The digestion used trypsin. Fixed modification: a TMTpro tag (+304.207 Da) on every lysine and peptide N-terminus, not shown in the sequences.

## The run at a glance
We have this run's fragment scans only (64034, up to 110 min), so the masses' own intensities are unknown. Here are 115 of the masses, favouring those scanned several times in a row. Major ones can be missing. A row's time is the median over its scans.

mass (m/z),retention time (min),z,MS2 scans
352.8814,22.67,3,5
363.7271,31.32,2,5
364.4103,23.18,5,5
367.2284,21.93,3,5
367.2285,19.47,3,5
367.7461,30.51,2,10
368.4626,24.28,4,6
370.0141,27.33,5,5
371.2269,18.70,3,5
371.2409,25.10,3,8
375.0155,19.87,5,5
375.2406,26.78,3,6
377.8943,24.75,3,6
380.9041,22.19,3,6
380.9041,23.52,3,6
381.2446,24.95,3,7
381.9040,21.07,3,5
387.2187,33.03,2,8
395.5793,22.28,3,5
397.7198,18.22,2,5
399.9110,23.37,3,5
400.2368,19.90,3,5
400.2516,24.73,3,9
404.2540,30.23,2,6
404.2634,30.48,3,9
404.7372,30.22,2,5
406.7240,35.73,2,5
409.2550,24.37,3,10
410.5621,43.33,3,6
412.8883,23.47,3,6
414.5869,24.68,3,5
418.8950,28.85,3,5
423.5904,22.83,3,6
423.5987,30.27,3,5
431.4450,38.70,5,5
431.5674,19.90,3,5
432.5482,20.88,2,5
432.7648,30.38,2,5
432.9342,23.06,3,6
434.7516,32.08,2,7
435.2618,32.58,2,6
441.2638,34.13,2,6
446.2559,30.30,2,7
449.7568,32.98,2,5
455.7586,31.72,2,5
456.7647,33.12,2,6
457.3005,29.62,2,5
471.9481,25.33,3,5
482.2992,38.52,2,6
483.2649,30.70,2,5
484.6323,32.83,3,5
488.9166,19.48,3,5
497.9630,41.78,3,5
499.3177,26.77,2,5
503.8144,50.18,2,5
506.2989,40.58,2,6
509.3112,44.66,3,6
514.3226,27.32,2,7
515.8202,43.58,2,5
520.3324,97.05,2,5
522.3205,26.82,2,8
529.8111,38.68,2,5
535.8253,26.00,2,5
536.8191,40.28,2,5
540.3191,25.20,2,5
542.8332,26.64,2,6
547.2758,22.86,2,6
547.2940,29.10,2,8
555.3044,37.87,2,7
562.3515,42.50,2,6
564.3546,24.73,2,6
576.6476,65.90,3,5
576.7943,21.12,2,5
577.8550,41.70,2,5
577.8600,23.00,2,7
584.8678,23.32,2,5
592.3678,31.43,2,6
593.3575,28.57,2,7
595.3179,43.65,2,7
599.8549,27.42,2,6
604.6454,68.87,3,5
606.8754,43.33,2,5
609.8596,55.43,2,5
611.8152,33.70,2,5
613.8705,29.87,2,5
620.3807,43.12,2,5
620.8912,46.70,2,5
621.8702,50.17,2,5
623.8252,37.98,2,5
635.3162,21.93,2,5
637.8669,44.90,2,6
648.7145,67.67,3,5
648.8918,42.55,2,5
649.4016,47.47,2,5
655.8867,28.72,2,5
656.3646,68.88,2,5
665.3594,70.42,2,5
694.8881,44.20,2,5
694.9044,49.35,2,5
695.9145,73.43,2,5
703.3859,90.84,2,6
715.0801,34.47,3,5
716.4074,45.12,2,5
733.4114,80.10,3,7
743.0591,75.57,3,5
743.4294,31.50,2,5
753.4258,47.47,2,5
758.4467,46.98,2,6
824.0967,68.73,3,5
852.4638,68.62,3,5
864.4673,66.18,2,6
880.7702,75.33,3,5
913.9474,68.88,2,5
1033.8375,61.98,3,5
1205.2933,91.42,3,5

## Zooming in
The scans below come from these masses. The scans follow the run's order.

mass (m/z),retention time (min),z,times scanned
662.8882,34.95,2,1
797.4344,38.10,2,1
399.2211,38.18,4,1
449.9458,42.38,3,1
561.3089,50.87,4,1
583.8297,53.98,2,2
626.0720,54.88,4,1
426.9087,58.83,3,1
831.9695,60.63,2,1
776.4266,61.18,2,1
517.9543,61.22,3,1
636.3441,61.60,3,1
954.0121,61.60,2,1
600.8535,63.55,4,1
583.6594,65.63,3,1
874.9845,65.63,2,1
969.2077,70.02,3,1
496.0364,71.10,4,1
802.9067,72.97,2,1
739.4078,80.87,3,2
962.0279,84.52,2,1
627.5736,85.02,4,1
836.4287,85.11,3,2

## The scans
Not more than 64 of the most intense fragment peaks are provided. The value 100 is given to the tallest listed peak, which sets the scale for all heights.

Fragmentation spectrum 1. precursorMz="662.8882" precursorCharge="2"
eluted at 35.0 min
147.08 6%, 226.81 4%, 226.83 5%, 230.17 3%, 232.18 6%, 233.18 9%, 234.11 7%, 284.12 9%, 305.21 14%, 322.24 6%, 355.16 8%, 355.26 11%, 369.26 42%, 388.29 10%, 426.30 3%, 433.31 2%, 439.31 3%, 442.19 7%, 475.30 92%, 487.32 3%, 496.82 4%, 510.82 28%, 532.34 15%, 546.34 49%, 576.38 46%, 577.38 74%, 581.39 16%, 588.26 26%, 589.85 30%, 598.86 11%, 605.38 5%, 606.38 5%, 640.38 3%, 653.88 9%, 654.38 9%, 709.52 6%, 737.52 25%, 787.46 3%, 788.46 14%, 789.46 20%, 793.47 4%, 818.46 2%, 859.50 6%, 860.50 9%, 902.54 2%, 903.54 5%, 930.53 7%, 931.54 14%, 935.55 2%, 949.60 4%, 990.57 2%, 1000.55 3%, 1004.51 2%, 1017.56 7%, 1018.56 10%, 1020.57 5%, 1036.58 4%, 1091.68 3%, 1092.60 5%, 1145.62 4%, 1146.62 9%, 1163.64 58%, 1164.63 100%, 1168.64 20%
Leading candidate: KPDAASQ
ID confidence: toss-up
Peak annotations:
mz,ion
147.08,y1
234.11,y2
284.12,int PDA
305.21,whole tag
355.16,int PDAA
442.19,int PDAAS
510.82,b4++
546.34,b5++
588.26,y6
589.85,b6++
653.88,precursor-H2O++
654.38,precursor-NH3++
709.52,a1
737.52,b1
949.60,b3
1091.68,b5

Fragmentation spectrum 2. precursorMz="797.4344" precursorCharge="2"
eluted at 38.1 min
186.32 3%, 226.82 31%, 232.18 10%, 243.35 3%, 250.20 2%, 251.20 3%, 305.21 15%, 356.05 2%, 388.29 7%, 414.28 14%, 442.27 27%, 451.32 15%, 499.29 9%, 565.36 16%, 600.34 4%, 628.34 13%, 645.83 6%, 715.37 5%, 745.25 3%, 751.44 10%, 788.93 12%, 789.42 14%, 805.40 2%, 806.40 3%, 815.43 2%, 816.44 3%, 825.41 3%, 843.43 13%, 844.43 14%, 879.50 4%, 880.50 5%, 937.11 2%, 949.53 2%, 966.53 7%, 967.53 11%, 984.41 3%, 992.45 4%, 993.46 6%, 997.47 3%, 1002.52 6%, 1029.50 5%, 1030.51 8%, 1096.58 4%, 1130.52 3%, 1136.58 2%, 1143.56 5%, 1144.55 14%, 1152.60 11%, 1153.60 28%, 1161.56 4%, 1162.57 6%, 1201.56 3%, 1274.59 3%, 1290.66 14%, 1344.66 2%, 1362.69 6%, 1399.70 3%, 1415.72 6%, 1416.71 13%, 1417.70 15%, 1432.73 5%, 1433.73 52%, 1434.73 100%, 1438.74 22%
Leading candidate: HGESQWNK
ID confidence: near certain
Peak annotations:
mz,ion
305.21,whole tag
414.28,a1
442.27,b1
451.32,y1
499.29,b2
565.36,y2
600.34,a3
628.34,b3
715.37,b4
751.44,y3
788.93,precursor-NH3++
815.43,a5
825.41,b5-H2O
843.43,b5
844.43,b5 isotope
879.50,y4
966.53,y5
1029.50,b6
1143.56,b7
1152.60,y7

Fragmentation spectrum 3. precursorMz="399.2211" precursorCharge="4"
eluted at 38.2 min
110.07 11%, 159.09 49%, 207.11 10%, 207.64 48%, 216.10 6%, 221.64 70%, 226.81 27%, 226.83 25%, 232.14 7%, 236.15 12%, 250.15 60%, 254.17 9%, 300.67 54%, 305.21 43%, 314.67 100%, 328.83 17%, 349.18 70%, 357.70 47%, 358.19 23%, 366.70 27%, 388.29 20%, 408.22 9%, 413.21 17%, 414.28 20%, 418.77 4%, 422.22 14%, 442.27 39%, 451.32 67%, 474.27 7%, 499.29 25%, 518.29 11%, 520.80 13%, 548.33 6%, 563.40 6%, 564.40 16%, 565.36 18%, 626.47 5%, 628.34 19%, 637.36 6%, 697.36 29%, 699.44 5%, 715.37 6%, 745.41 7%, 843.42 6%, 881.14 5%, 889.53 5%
Same neutral mass as scan 2, at another charge and at about the same time. The peaks in common include scan 2's b1, b2, b3, b4, b5, y1 and y2.
Leading candidate: HGESQWNK
ID confidence: near certain
Peak annotations:
mz,ion
110.07,imm. H
159.09,imm. W
216.10,int SQ
221.64,b1++
250.15,b2++
305.21,whole tag
314.67,b3++
349.18,b4-H2O++
358.19,b4++
413.21,b5-H2O++
414.28,a1
422.22,b5++
442.27,b1
451.32,y1
499.29,b2
548.33,y2-NH3
565.36,y2
628.34,b3
697.36,b4-H2O
715.37,b4
843.42,b5

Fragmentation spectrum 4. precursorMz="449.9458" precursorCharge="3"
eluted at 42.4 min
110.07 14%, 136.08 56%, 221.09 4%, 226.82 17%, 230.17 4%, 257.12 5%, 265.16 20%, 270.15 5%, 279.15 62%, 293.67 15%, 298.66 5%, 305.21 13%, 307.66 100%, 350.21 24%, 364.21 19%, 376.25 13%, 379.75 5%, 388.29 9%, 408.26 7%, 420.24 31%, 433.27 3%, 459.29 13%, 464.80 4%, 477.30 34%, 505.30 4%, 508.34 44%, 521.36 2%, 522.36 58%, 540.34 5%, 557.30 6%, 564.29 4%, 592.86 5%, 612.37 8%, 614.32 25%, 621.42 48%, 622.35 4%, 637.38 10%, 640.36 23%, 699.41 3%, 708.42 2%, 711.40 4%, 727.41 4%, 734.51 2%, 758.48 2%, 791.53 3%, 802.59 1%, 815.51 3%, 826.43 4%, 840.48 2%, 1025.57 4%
Leading candidate: DHGLVAK
ID confidence: near certain
Peak annotations:
mz,ion
110.07,imm. H
270.15,b2-H2O++
279.15,b2++
298.66,b3-H2O++
305.21,whole tag
307.66,b3++
364.21,b4++
420.24,b1
464.80,y6++
522.36,y2
557.30,b2
614.32,b3
621.42,y3
699.41,a4
727.41,b4
734.51,y4
791.53,y5

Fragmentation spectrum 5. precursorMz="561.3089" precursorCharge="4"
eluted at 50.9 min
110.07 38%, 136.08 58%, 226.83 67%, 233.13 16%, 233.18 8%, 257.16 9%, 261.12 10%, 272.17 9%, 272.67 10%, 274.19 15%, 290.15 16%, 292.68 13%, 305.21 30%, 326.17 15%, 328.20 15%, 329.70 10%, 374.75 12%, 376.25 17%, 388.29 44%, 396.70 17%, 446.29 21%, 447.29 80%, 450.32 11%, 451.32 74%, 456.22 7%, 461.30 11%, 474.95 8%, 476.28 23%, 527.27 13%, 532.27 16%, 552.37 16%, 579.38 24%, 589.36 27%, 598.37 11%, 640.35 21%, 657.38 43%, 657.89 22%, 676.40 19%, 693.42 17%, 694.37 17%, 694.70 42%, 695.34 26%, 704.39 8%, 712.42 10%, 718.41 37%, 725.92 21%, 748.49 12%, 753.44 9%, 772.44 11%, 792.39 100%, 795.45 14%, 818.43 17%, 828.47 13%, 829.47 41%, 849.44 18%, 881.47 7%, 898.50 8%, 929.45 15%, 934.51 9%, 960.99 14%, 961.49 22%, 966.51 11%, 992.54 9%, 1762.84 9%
Leading candidate: GNLEYKHPYLEDR
ID confidence: near certain
Peak annotations:
mz,ion
110.07,imm. H
136.08,imm. Y
290.15,y2
305.21,whole tag
396.70,y6++
456.22,y7-H2O++
476.28,b2
532.27,y4
589.36,b3
695.34,y5
718.41,b4
725.92,b7++
792.39,y6
881.47,b5
929.45,y7

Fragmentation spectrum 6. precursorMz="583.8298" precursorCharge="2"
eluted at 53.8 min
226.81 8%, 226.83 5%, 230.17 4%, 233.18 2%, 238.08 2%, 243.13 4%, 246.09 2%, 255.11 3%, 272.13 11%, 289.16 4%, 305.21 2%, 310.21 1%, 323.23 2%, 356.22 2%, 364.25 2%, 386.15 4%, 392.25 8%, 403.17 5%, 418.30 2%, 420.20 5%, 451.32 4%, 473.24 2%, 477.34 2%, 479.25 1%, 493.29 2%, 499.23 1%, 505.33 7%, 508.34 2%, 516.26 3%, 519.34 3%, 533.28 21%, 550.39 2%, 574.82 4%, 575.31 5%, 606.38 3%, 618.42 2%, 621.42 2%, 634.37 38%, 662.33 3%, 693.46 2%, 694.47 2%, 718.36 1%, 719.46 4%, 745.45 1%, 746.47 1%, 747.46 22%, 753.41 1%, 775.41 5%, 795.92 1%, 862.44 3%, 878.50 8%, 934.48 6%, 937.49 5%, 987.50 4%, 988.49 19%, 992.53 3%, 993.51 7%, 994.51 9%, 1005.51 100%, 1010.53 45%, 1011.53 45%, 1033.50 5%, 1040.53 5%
Leading candidate: SIEIMNR
ID confidence: near certain
Peak annotations:
mz,ion
272.13,y2-NH3
289.16,y2
305.21,whole tag
356.22,int IEI
364.25,a1
392.25,b1
403.17,y3-NH3
420.20,y3
477.34,a2
505.33,b2
516.26,y4-NH3
533.28,y4
574.82,precursor-H2O++
575.31,precursor-NH3++
606.38,a3
634.37,b3
662.33,y5
719.46,a4
747.46,b4
775.41,y6
878.50,b5

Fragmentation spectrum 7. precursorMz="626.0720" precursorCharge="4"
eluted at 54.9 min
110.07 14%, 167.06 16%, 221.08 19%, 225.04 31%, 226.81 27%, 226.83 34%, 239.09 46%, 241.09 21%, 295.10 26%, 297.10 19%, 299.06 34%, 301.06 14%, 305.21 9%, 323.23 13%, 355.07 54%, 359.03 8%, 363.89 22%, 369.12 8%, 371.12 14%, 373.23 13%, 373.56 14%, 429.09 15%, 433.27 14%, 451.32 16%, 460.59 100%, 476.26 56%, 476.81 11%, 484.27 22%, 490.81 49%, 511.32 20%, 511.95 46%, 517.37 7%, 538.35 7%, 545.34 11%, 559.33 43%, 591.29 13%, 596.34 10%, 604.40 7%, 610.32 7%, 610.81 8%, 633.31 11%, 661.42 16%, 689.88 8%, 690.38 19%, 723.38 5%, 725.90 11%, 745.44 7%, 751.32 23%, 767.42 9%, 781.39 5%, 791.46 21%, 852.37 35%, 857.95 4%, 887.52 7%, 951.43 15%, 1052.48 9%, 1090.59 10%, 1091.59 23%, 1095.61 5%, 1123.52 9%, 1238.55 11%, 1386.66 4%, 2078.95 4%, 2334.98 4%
Leading candidate: no peptide assigned

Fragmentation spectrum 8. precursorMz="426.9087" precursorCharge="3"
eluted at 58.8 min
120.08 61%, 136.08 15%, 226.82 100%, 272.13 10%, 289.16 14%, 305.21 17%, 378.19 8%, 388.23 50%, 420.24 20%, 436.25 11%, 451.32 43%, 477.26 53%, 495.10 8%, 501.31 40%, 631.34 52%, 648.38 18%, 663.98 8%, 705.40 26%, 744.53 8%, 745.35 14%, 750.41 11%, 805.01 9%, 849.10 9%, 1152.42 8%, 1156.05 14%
Leading candidate: DGPGFLVNR
ID confidence: near certain
Peak annotations:
mz,ion
120.08,imm. F
272.13,y2-NH3
289.16,y2
305.21,whole tag
388.23,y3
420.24,b1
477.26,b2
501.31,y4
631.34,b4
648.38,y5
705.40,y6

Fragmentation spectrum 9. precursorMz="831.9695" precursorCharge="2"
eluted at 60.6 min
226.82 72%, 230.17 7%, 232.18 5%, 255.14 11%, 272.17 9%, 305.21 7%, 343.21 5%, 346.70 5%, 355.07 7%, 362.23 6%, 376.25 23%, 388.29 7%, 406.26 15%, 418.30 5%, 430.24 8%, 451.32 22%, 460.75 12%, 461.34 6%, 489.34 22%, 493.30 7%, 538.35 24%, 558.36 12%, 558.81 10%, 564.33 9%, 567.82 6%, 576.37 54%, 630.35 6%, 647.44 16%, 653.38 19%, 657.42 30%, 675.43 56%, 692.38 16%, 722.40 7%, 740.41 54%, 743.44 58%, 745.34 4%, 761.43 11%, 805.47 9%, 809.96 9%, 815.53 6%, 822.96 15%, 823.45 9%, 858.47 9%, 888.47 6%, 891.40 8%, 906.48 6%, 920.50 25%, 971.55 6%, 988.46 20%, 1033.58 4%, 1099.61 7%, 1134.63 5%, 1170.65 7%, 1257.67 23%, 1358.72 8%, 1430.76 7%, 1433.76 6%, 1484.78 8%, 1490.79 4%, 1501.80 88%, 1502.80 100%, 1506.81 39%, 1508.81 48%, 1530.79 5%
Leading candidate: TSAQLDLTVSAPR
ID confidence: near certain
Peak annotations:
mz,ion
255.14,y2-NH3
272.17,y2
305.21,whole tag
343.21,y3
406.26,b1
430.24,y4
493.30,b2
564.33,b3
630.35,y6
692.38,b4
743.44,y7
805.47,b5
822.96,precursor-H2O++
823.45,precursor-NH3++
858.47,y8
920.50,b6
971.55,y9
1033.58,b7
1099.61,y10
1134.63,b8
1170.65,y11
1257.67,y12

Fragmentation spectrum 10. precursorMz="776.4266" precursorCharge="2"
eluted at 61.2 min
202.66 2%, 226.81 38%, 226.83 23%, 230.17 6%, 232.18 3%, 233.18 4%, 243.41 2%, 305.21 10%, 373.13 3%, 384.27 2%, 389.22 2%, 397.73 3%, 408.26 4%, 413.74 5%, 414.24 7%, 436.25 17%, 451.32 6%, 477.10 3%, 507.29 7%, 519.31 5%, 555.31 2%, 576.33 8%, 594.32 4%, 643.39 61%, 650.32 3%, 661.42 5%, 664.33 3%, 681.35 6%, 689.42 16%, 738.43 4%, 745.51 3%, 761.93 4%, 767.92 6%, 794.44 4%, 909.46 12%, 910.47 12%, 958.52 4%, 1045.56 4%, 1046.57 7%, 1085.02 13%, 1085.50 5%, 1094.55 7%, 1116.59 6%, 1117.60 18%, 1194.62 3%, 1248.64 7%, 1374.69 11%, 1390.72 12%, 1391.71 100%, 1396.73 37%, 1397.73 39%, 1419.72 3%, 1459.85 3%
Leading candidate: MASSLDGQVALR
ID confidence: near certain
Peak annotations:
mz,ion
305.21,whole tag
408.26,a1
436.25,b1
507.29,b2
594.32,b3
643.39,y6
681.35,b4
794.44,b5
909.46,b6
958.52,y9
1045.56,y10
1094.55,b8
1116.59,y11

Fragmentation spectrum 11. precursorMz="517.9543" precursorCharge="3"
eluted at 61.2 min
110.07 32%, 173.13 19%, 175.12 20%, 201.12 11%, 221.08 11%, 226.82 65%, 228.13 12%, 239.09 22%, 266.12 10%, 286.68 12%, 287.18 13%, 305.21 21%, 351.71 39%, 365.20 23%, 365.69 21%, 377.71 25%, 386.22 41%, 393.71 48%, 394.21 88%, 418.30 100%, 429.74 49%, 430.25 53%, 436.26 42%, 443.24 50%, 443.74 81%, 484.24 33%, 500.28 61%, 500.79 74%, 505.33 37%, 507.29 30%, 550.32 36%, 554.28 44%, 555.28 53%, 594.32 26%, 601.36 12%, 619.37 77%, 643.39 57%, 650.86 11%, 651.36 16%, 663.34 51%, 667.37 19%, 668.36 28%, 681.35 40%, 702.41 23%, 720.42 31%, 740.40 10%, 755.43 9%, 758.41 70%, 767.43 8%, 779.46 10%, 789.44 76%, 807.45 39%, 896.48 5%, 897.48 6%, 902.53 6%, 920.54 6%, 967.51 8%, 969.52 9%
The same neutral mass as scan 10, at another charge and at about the same time. Shared peaks include scan 10's b1, b2, b3, b4 and y6.
Leading candidate: MASSLDGQVALR
ID confidence: near certain
Peak annotations:
mz,ion
175.12,y1
305.21,whole tag
436.26,b1
507.29,b2
594.32,b3
643.39,y6
663.34,b4-H2O
681.35,b4
740.40,y7-H2O
758.41,y7

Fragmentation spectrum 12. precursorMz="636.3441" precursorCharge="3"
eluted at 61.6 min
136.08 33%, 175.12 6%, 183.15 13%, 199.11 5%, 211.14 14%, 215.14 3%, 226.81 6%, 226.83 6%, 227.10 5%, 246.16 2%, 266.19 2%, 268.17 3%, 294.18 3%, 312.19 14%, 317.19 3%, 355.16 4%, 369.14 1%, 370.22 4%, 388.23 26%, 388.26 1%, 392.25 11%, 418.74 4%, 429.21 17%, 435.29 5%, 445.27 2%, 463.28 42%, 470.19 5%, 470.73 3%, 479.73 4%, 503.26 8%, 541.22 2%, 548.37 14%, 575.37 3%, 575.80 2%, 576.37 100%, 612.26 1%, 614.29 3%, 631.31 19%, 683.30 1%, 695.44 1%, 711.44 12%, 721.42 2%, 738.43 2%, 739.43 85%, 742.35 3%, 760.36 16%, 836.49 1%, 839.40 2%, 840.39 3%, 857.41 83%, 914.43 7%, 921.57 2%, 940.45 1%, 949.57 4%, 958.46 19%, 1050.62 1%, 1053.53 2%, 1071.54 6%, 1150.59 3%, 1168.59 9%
Leading candidate: SAIYPLTPEQDAAAR
ID confidence: near certain
Peak annotations:
mz,ion
136.08,imm. Y
175.12,y1
183.15,int PL-CO
199.11,int TP
211.14,int PL
215.14,int LT
227.10,int PE
246.16,y2
294.18,int PLT-H2O
312.19,int PLT
317.19,y3
355.16,int PEQ
370.22,y4-H2O
388.23,y4
392.25,b1
429.21,y8++
435.29,a2
445.27,b2-H2O
463.28,b2
470.19,int PEQD
470.73,y9-H2O++
479.73,y9++
503.26,y5
541.22,int PEQDA
548.37,a3
575.80,y11-H2O++
576.37,b3
612.26,int PEQDAA
614.29,y6-NH3
631.31,y6
711.44,a4
721.42,b4-H2O
739.43,b4
742.35,y7-H2O
760.36,y7
836.49,b5
839.40,y8-H2O
840.39,y8-NH3
857.41,y8
921.57,a6
940.45,y9-H2O
949.57,b6
958.46,y9
1050.62,b7
1053.53,y10-H2O
1071.54,y10
1150.59,y11-H2O
1168.59,y11

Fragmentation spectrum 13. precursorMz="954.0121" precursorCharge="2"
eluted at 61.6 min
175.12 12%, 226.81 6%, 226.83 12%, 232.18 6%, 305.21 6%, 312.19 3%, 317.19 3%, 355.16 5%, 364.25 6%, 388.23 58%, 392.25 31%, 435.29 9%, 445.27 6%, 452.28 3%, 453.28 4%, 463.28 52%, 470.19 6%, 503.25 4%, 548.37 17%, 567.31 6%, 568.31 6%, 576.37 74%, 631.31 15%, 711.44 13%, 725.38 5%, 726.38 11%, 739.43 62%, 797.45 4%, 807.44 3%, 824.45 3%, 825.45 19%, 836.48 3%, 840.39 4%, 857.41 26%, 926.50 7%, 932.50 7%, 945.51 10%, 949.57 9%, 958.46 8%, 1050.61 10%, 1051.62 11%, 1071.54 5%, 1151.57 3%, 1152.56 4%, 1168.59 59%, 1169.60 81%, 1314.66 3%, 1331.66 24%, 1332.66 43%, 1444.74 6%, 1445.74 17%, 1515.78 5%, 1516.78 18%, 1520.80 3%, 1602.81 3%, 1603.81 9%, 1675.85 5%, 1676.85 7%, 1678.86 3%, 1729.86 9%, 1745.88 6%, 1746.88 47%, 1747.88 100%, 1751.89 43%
The same neutral mass as scan 12, at another charge and at about the same time. The peaks in common include that scan's y3, y4, y5, y6, y8, y9, y10 and y11.
Leading candidate: SAIYPLTPEQDAAAR
ID confidence: near certain
Peak annotations:
mz,ion
175.12,y1
305.21,whole tag
312.19,int PLT
317.19,y3
355.16,int PEQ
364.25,a1
388.23,y4
392.25,b1
435.29,a2
445.27,b2-H2O
463.28,b2
470.19,int PEQD
503.25,y5
548.37,a3
576.37,b3
631.31,y6
711.44,a4
739.43,b4
836.48,b5
840.39,y8-NH3
857.41,y8
945.51,precursor-NH3++
949.57,b6
958.46,y9
1050.61,b7
1051.62,b7 isotope
1071.54,y10
1151.57,y11-NH3
1168.59,y11
1169.60,y11 isotope
1331.66,y12
1444.74,y13
1515.78,y14

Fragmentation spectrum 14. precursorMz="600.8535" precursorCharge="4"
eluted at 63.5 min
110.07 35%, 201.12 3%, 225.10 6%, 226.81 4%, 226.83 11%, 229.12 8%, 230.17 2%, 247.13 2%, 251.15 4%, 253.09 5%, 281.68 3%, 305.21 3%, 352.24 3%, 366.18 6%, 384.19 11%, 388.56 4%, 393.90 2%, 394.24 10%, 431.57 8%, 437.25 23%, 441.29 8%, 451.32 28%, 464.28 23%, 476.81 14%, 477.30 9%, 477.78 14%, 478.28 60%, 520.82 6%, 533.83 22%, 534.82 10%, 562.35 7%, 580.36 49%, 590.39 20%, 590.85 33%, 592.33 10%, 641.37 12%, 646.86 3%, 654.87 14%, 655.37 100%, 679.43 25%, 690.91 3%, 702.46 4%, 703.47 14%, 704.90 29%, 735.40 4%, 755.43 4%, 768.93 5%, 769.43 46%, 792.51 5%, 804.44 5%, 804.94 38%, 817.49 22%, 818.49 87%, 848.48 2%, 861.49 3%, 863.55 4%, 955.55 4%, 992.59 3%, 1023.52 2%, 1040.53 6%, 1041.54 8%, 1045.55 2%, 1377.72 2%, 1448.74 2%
Leading candidate: SKGANNEVEALVEK
ID confidence: near certain
Peak annotations:
mz,ion
201.12,int EV-CO
229.12,int EV
281.68,y2-H2O++
305.21,whole tag
441.29,b3++
451.32,y1
476.81,b4++
533.83,b5++
562.35,y2-H2O
580.36,y2
590.85,b6++
646.86,b7-NH3++
655.37,b7++
679.43,y3
704.90,b8++
769.43,b9++
792.51,y4
804.94,b10++
861.49,b11++
863.55,y5
992.59,y6

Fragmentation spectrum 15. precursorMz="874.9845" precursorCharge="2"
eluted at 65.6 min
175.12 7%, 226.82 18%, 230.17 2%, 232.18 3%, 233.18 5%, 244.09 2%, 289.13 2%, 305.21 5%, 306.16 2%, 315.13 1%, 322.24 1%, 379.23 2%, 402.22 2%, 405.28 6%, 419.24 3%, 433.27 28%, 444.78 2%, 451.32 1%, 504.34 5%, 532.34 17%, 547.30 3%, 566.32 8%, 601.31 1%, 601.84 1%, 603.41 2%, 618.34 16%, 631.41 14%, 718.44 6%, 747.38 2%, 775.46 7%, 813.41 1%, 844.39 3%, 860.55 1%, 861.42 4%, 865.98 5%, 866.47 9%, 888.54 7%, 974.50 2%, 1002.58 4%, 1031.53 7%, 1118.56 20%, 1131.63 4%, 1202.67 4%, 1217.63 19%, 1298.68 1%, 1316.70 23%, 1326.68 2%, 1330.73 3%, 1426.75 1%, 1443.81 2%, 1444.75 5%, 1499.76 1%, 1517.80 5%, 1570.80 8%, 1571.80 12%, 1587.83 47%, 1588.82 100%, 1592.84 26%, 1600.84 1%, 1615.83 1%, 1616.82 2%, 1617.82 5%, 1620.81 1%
Leading candidate: QVVSGLNEAQLMR
ID confidence: near certain
Peak annotations:
mz,ion
175.12,y1
244.09,int NE
289.13,y2-NH3
305.21,whole tag
306.16,y2
315.13,int NEA
402.22,y3-NH3
405.28,a1
419.24,y3
433.27,b1
504.34,a2
532.34,b2
547.30,y4
601.31,y5-NH3
603.41,a3
618.34,y5
631.41,b3
718.44,b4
747.38,y6
775.46,b5
844.39,y7-NH3
860.55,a6
861.42,y7
865.98,precursor-H2O++
866.47,precursor-NH3++
888.54,b6
974.50,y8
1002.58,b7
1031.53,y9
1118.56,y10
1131.63,b8
1202.67,b9
1217.63,y11
1298.68,y12-H2O
1316.70,y12
1330.73,b10
1443.81,b11

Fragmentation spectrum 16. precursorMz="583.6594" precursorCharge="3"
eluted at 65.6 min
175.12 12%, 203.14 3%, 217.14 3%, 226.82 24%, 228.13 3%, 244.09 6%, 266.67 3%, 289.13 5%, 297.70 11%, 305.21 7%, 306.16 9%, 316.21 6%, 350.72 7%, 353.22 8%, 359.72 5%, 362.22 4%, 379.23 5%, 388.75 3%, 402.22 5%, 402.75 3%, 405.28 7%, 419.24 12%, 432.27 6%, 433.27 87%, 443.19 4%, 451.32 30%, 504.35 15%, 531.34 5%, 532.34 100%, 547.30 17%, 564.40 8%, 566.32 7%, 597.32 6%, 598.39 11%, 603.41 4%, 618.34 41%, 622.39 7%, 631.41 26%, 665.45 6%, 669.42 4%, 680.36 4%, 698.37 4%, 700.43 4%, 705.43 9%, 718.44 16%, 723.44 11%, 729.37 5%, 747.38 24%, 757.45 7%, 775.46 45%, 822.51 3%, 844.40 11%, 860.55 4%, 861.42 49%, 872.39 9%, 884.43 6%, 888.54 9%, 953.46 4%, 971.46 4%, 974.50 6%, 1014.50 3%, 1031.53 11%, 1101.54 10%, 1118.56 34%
Same neutral mass as scan 15, in a different charge state and at about the same time. Shared peaks include that scan's y3, y4, y5, y6, y7, y8, y9 and y10.
Leading candidate: QVVSGLNEAQLMR
ID confidence: near certain
Peak annotations:
mz,ion
175.12,y1
228.13,int LN
244.09,int NE
289.13,y2-NH3
305.21,whole tag
306.16,y2
402.22,y3-NH3
405.28,a1
419.24,y3
433.27,b1
443.19,int NEAQ
504.35,a2
532.34,b2
547.30,y4
603.41,a3
618.34,y5
631.41,b3
700.43,b4-H2O
718.44,b4
729.37,y6-H2O
747.38,y6
757.45,b5-H2O
775.46,b5
844.40,y7-NH3
860.55,a6
861.42,y7
888.54,b6
974.50,y8
1014.50,y9-NH3
1031.53,y9
1101.54,y10-NH3
1118.56,y10

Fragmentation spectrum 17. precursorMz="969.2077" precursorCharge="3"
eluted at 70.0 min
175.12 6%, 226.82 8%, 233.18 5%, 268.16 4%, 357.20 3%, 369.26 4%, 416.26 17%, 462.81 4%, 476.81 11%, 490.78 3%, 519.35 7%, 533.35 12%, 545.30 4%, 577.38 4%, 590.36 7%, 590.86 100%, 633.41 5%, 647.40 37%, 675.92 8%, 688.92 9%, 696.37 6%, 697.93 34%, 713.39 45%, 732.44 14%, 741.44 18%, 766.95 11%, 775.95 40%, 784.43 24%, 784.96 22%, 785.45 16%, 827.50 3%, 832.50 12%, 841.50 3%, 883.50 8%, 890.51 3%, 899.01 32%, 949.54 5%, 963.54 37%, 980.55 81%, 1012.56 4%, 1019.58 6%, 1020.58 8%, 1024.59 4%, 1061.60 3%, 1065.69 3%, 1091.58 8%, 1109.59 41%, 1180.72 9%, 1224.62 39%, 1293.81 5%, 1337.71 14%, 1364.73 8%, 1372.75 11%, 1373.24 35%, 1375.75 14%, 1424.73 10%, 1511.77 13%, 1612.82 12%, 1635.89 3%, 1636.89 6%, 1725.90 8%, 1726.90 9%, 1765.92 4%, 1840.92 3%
Leading candidate: KGGTIDITSSIDEPVAPAEGIAR
ID confidence: near certain
Peak annotations:
mz,ion
175.12,y1
268.16,int PVA
357.20,y7++
369.26,b1++
416.26,y4
476.81,b4++
490.78,y10++
533.35,b5++
545.30,y5
590.86,b6++
647.40,b7++
688.92,b8-H2O++
696.37,y7-NH3
697.93,b8++
713.39,y7
732.44,b9-H2O++
741.44,b9++
775.95,b10-H2O++
784.43,y8
784.96,b10++
832.50,b11-H2O++
841.50,b11++
883.50,y9
899.01,b12++
963.54,b13++
980.55,y10
1061.60,b15++
1065.69,b5
1091.58,y11-H2O
1109.59,y11
1180.72,b6
1224.62,y12
1293.81,b7
1337.71,y13
1424.73,y14
1511.77,y15
1612.82,y16
1725.90,y17
1726.90,y17 isotope
1840.92,y18

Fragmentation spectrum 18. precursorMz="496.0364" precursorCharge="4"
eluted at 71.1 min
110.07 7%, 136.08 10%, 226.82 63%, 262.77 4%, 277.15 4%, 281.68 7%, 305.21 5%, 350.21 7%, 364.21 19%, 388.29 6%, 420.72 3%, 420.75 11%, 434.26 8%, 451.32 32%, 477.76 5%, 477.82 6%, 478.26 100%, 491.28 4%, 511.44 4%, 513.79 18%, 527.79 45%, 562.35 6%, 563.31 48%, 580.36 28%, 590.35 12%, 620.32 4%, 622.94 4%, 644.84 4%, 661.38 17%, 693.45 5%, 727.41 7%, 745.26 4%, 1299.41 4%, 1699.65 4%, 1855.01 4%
Leading candidate: EGVHLDVAYLEK
ID confidence: near certain
Peak annotations:
mz,ion
110.07,imm. H
136.08,imm. Y
277.15,int YL
281.68,y2-H2O++
305.21,whole tag
364.21,b4++
420.75,b5++
434.26,b1
451.32,y1
478.26,b6++
491.28,b2
527.79,b7++
562.35,a3
563.31,b8++
580.36,y2
590.35,b3
644.84,b9++
693.45,y3
727.41,b4

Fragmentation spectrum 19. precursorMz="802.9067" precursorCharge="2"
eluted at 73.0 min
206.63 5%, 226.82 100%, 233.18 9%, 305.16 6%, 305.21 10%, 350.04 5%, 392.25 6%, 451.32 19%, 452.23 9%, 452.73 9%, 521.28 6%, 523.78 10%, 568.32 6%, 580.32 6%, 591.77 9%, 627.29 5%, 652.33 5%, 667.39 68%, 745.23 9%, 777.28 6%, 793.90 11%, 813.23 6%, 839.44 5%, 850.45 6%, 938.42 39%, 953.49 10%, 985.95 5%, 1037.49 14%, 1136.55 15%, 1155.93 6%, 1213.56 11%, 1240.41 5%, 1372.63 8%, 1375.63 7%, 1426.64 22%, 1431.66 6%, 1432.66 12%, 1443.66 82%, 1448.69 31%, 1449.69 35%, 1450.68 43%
Leading candidate: SEMNGDVVFFR
ID confidence: near certain
Peak annotations:
mz,ion
305.16,y2-NH3
305.21,whole tag
392.25,b1
452.23,y3-NH3
521.28,b2
568.32,y4
652.33,b3
667.39,y5
793.90,precursor-H2O++
839.44,y7
938.42,b6
953.49,y8
1037.49,b7
1136.55,b8
1213.56,y10

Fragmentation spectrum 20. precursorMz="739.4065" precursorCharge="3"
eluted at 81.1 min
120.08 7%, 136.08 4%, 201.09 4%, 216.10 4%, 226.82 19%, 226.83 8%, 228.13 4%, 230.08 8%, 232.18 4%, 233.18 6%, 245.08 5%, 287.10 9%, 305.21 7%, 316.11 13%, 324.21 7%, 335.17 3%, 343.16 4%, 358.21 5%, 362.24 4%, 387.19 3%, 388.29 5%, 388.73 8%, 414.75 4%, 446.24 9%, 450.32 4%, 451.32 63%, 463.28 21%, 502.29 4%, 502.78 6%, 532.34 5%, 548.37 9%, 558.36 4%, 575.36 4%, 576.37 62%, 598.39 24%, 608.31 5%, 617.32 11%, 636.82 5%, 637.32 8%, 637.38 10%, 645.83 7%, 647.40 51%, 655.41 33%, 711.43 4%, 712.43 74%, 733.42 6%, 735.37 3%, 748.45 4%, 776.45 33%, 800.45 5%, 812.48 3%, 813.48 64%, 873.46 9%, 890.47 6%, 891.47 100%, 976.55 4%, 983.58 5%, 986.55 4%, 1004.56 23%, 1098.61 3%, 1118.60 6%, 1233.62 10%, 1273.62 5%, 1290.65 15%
Leading candidate: GTIAEDLNDGLTGGFK
ID confidence: near certain
Peak annotations:
mz,ion
120.08,imm. F
201.09,int AE
216.10,int TGG
228.13,int LN
230.08,int ND
245.08,int ED
287.10,int NDG
305.21,whole tag
316.11,int AED
343.16,int DLN
362.24,b1
387.19,int DGLT
451.32,y1
463.28,b2
548.37,a3
558.36,b3-H2O
576.37,b3
598.39,y2
647.40,b4
655.41,y3
712.43,y4
748.45,a5
776.45,b5
813.48,y5
873.46,b6-H2O
891.47,b6
983.58,y7
986.55,b7-H2O
1004.56,b7
1098.61,y8
1118.60,b8
1233.62,b9
1273.62,b10-NH3
1290.65,b10
Likely interfering peptide: GGINSLEEFYYGEK/3 at m/z 738.72, with b3 532.34, y3 637.38, b5 733.42, y4 800.45

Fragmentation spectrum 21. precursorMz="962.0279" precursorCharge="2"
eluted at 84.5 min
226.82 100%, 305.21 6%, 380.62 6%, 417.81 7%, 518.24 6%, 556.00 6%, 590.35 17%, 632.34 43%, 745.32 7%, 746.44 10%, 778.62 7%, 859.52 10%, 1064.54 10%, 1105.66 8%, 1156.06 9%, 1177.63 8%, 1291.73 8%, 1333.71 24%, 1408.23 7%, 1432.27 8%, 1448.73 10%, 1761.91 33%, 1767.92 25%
Leading candidate: GLDGVIFVADSQIER
ID confidence: very likely
Peak annotations:
mz,ion
305.21,whole tag
590.35,b3
632.34,y5
746.44,b5
859.52,b6
1064.54,y9
1105.66,b8
1177.63,y10
1291.73,b10
1333.71,y12
1448.73,y13

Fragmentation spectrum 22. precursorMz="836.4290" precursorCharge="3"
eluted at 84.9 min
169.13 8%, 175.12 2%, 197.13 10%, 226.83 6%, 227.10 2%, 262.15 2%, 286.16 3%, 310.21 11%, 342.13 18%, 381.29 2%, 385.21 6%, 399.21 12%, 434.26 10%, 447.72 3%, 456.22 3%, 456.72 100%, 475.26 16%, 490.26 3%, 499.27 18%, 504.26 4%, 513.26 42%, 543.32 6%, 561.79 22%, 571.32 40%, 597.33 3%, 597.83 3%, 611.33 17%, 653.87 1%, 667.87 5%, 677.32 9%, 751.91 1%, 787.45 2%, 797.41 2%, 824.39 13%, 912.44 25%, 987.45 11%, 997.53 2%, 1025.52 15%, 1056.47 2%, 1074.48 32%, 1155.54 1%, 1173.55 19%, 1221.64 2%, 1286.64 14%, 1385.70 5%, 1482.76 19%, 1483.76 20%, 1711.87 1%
Leading candidate: EHPEDIPVLVSYFSDNVSR
ID confidence: near certain
Peak annotations:
mz,ion
169.13,int PV-CO
175.12,y1
197.13,int PV
227.10,int PE
262.15,y2
286.16,b2++
310.21,int IPV
342.13,int PED
399.21,b4++
434.26,b1
447.72,b5-H2O++
456.72,b5++
475.26,y4
504.26,b6-H2O++
513.26,b6++
543.32,a2
561.79,b7++
571.32,b2
611.33,b8++
667.87,b9++
677.32,y6
751.91,b11-H2O++
797.41,b4
824.39,y7
912.44,b5
987.45,y8
997.53,a6
1025.52,b6
1056.47,y9-H2O
1074.48,y9
1155.54,y10-H2O
1173.55,y10
1221.64,b8
1286.64,y11
1385.70,y12
1482.76,y13
1483.76,y13 isotope

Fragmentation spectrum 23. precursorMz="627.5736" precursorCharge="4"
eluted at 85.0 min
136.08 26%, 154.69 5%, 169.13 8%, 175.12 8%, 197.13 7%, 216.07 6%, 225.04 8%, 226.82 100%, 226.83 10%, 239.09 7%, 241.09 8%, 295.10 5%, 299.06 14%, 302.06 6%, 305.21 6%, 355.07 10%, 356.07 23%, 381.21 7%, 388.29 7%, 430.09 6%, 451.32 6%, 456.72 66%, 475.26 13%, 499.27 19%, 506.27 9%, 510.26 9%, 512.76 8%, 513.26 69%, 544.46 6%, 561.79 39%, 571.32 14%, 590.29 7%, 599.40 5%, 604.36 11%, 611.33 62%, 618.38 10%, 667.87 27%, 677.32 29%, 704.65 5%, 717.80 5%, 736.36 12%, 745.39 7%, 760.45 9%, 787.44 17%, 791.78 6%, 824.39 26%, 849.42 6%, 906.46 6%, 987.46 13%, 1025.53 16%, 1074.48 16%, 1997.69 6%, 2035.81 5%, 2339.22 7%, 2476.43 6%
Same neutral mass as scan 22, in a different charge state and at about the same time. The peaks in common include that scan's b8++, b9++, y1, y4, y6, y7, y8 and y9.
Leading candidate: EHPEDIPVLVSYFSDNVSR
ID confidence: near certain
Peak annotations:
mz,ion
136.08,imm. Y
169.13,int PV-CO
175.12,y1
197.13,int PV
305.21,whole tag
456.72,b5++
475.26,y4
513.26,b6++
561.79,b7++
571.32,b2
590.29,y5
611.33,b8++
667.87,b9++
677.32,y6
824.39,y7
987.46,y8
1025.53,b6
1074.48,y9

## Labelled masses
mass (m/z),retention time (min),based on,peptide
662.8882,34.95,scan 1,KPDAASQ (uncertain)
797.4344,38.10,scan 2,HGESQWNK
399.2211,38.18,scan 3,HGESQWNK
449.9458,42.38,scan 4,DHGLVAK
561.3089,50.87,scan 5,GNLEYKHPYLEDR
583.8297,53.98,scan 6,SIEIMNR
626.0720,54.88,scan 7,unknown
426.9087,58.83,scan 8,DGPGFLVNR
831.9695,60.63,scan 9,TSAQLDLTVSAPR
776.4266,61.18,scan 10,MASSLDGQVALR
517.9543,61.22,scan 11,MASSLDGQVALR
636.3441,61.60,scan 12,SAIYPLTPEQDAAAR
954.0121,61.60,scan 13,SAIYPLTPEQDAAAR
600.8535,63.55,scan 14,SKGANNEVEALVEK
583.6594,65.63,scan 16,QVVSGLNEAQLMR
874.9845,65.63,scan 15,QVVSGLNEAQLMR
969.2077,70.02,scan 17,KGGTIDITSSIDEPVAPAEGIAR
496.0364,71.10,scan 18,EGVHLDVAYLEK
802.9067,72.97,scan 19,SEMNGDVVFFR
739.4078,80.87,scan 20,GTIAEDLNDGLTGGFK
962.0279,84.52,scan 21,GLDGVIFVADSQIER
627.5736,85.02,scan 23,EHPEDIPVLVSYFSDNVSR
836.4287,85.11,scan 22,EHPEDIPVLVSYFSDNVSR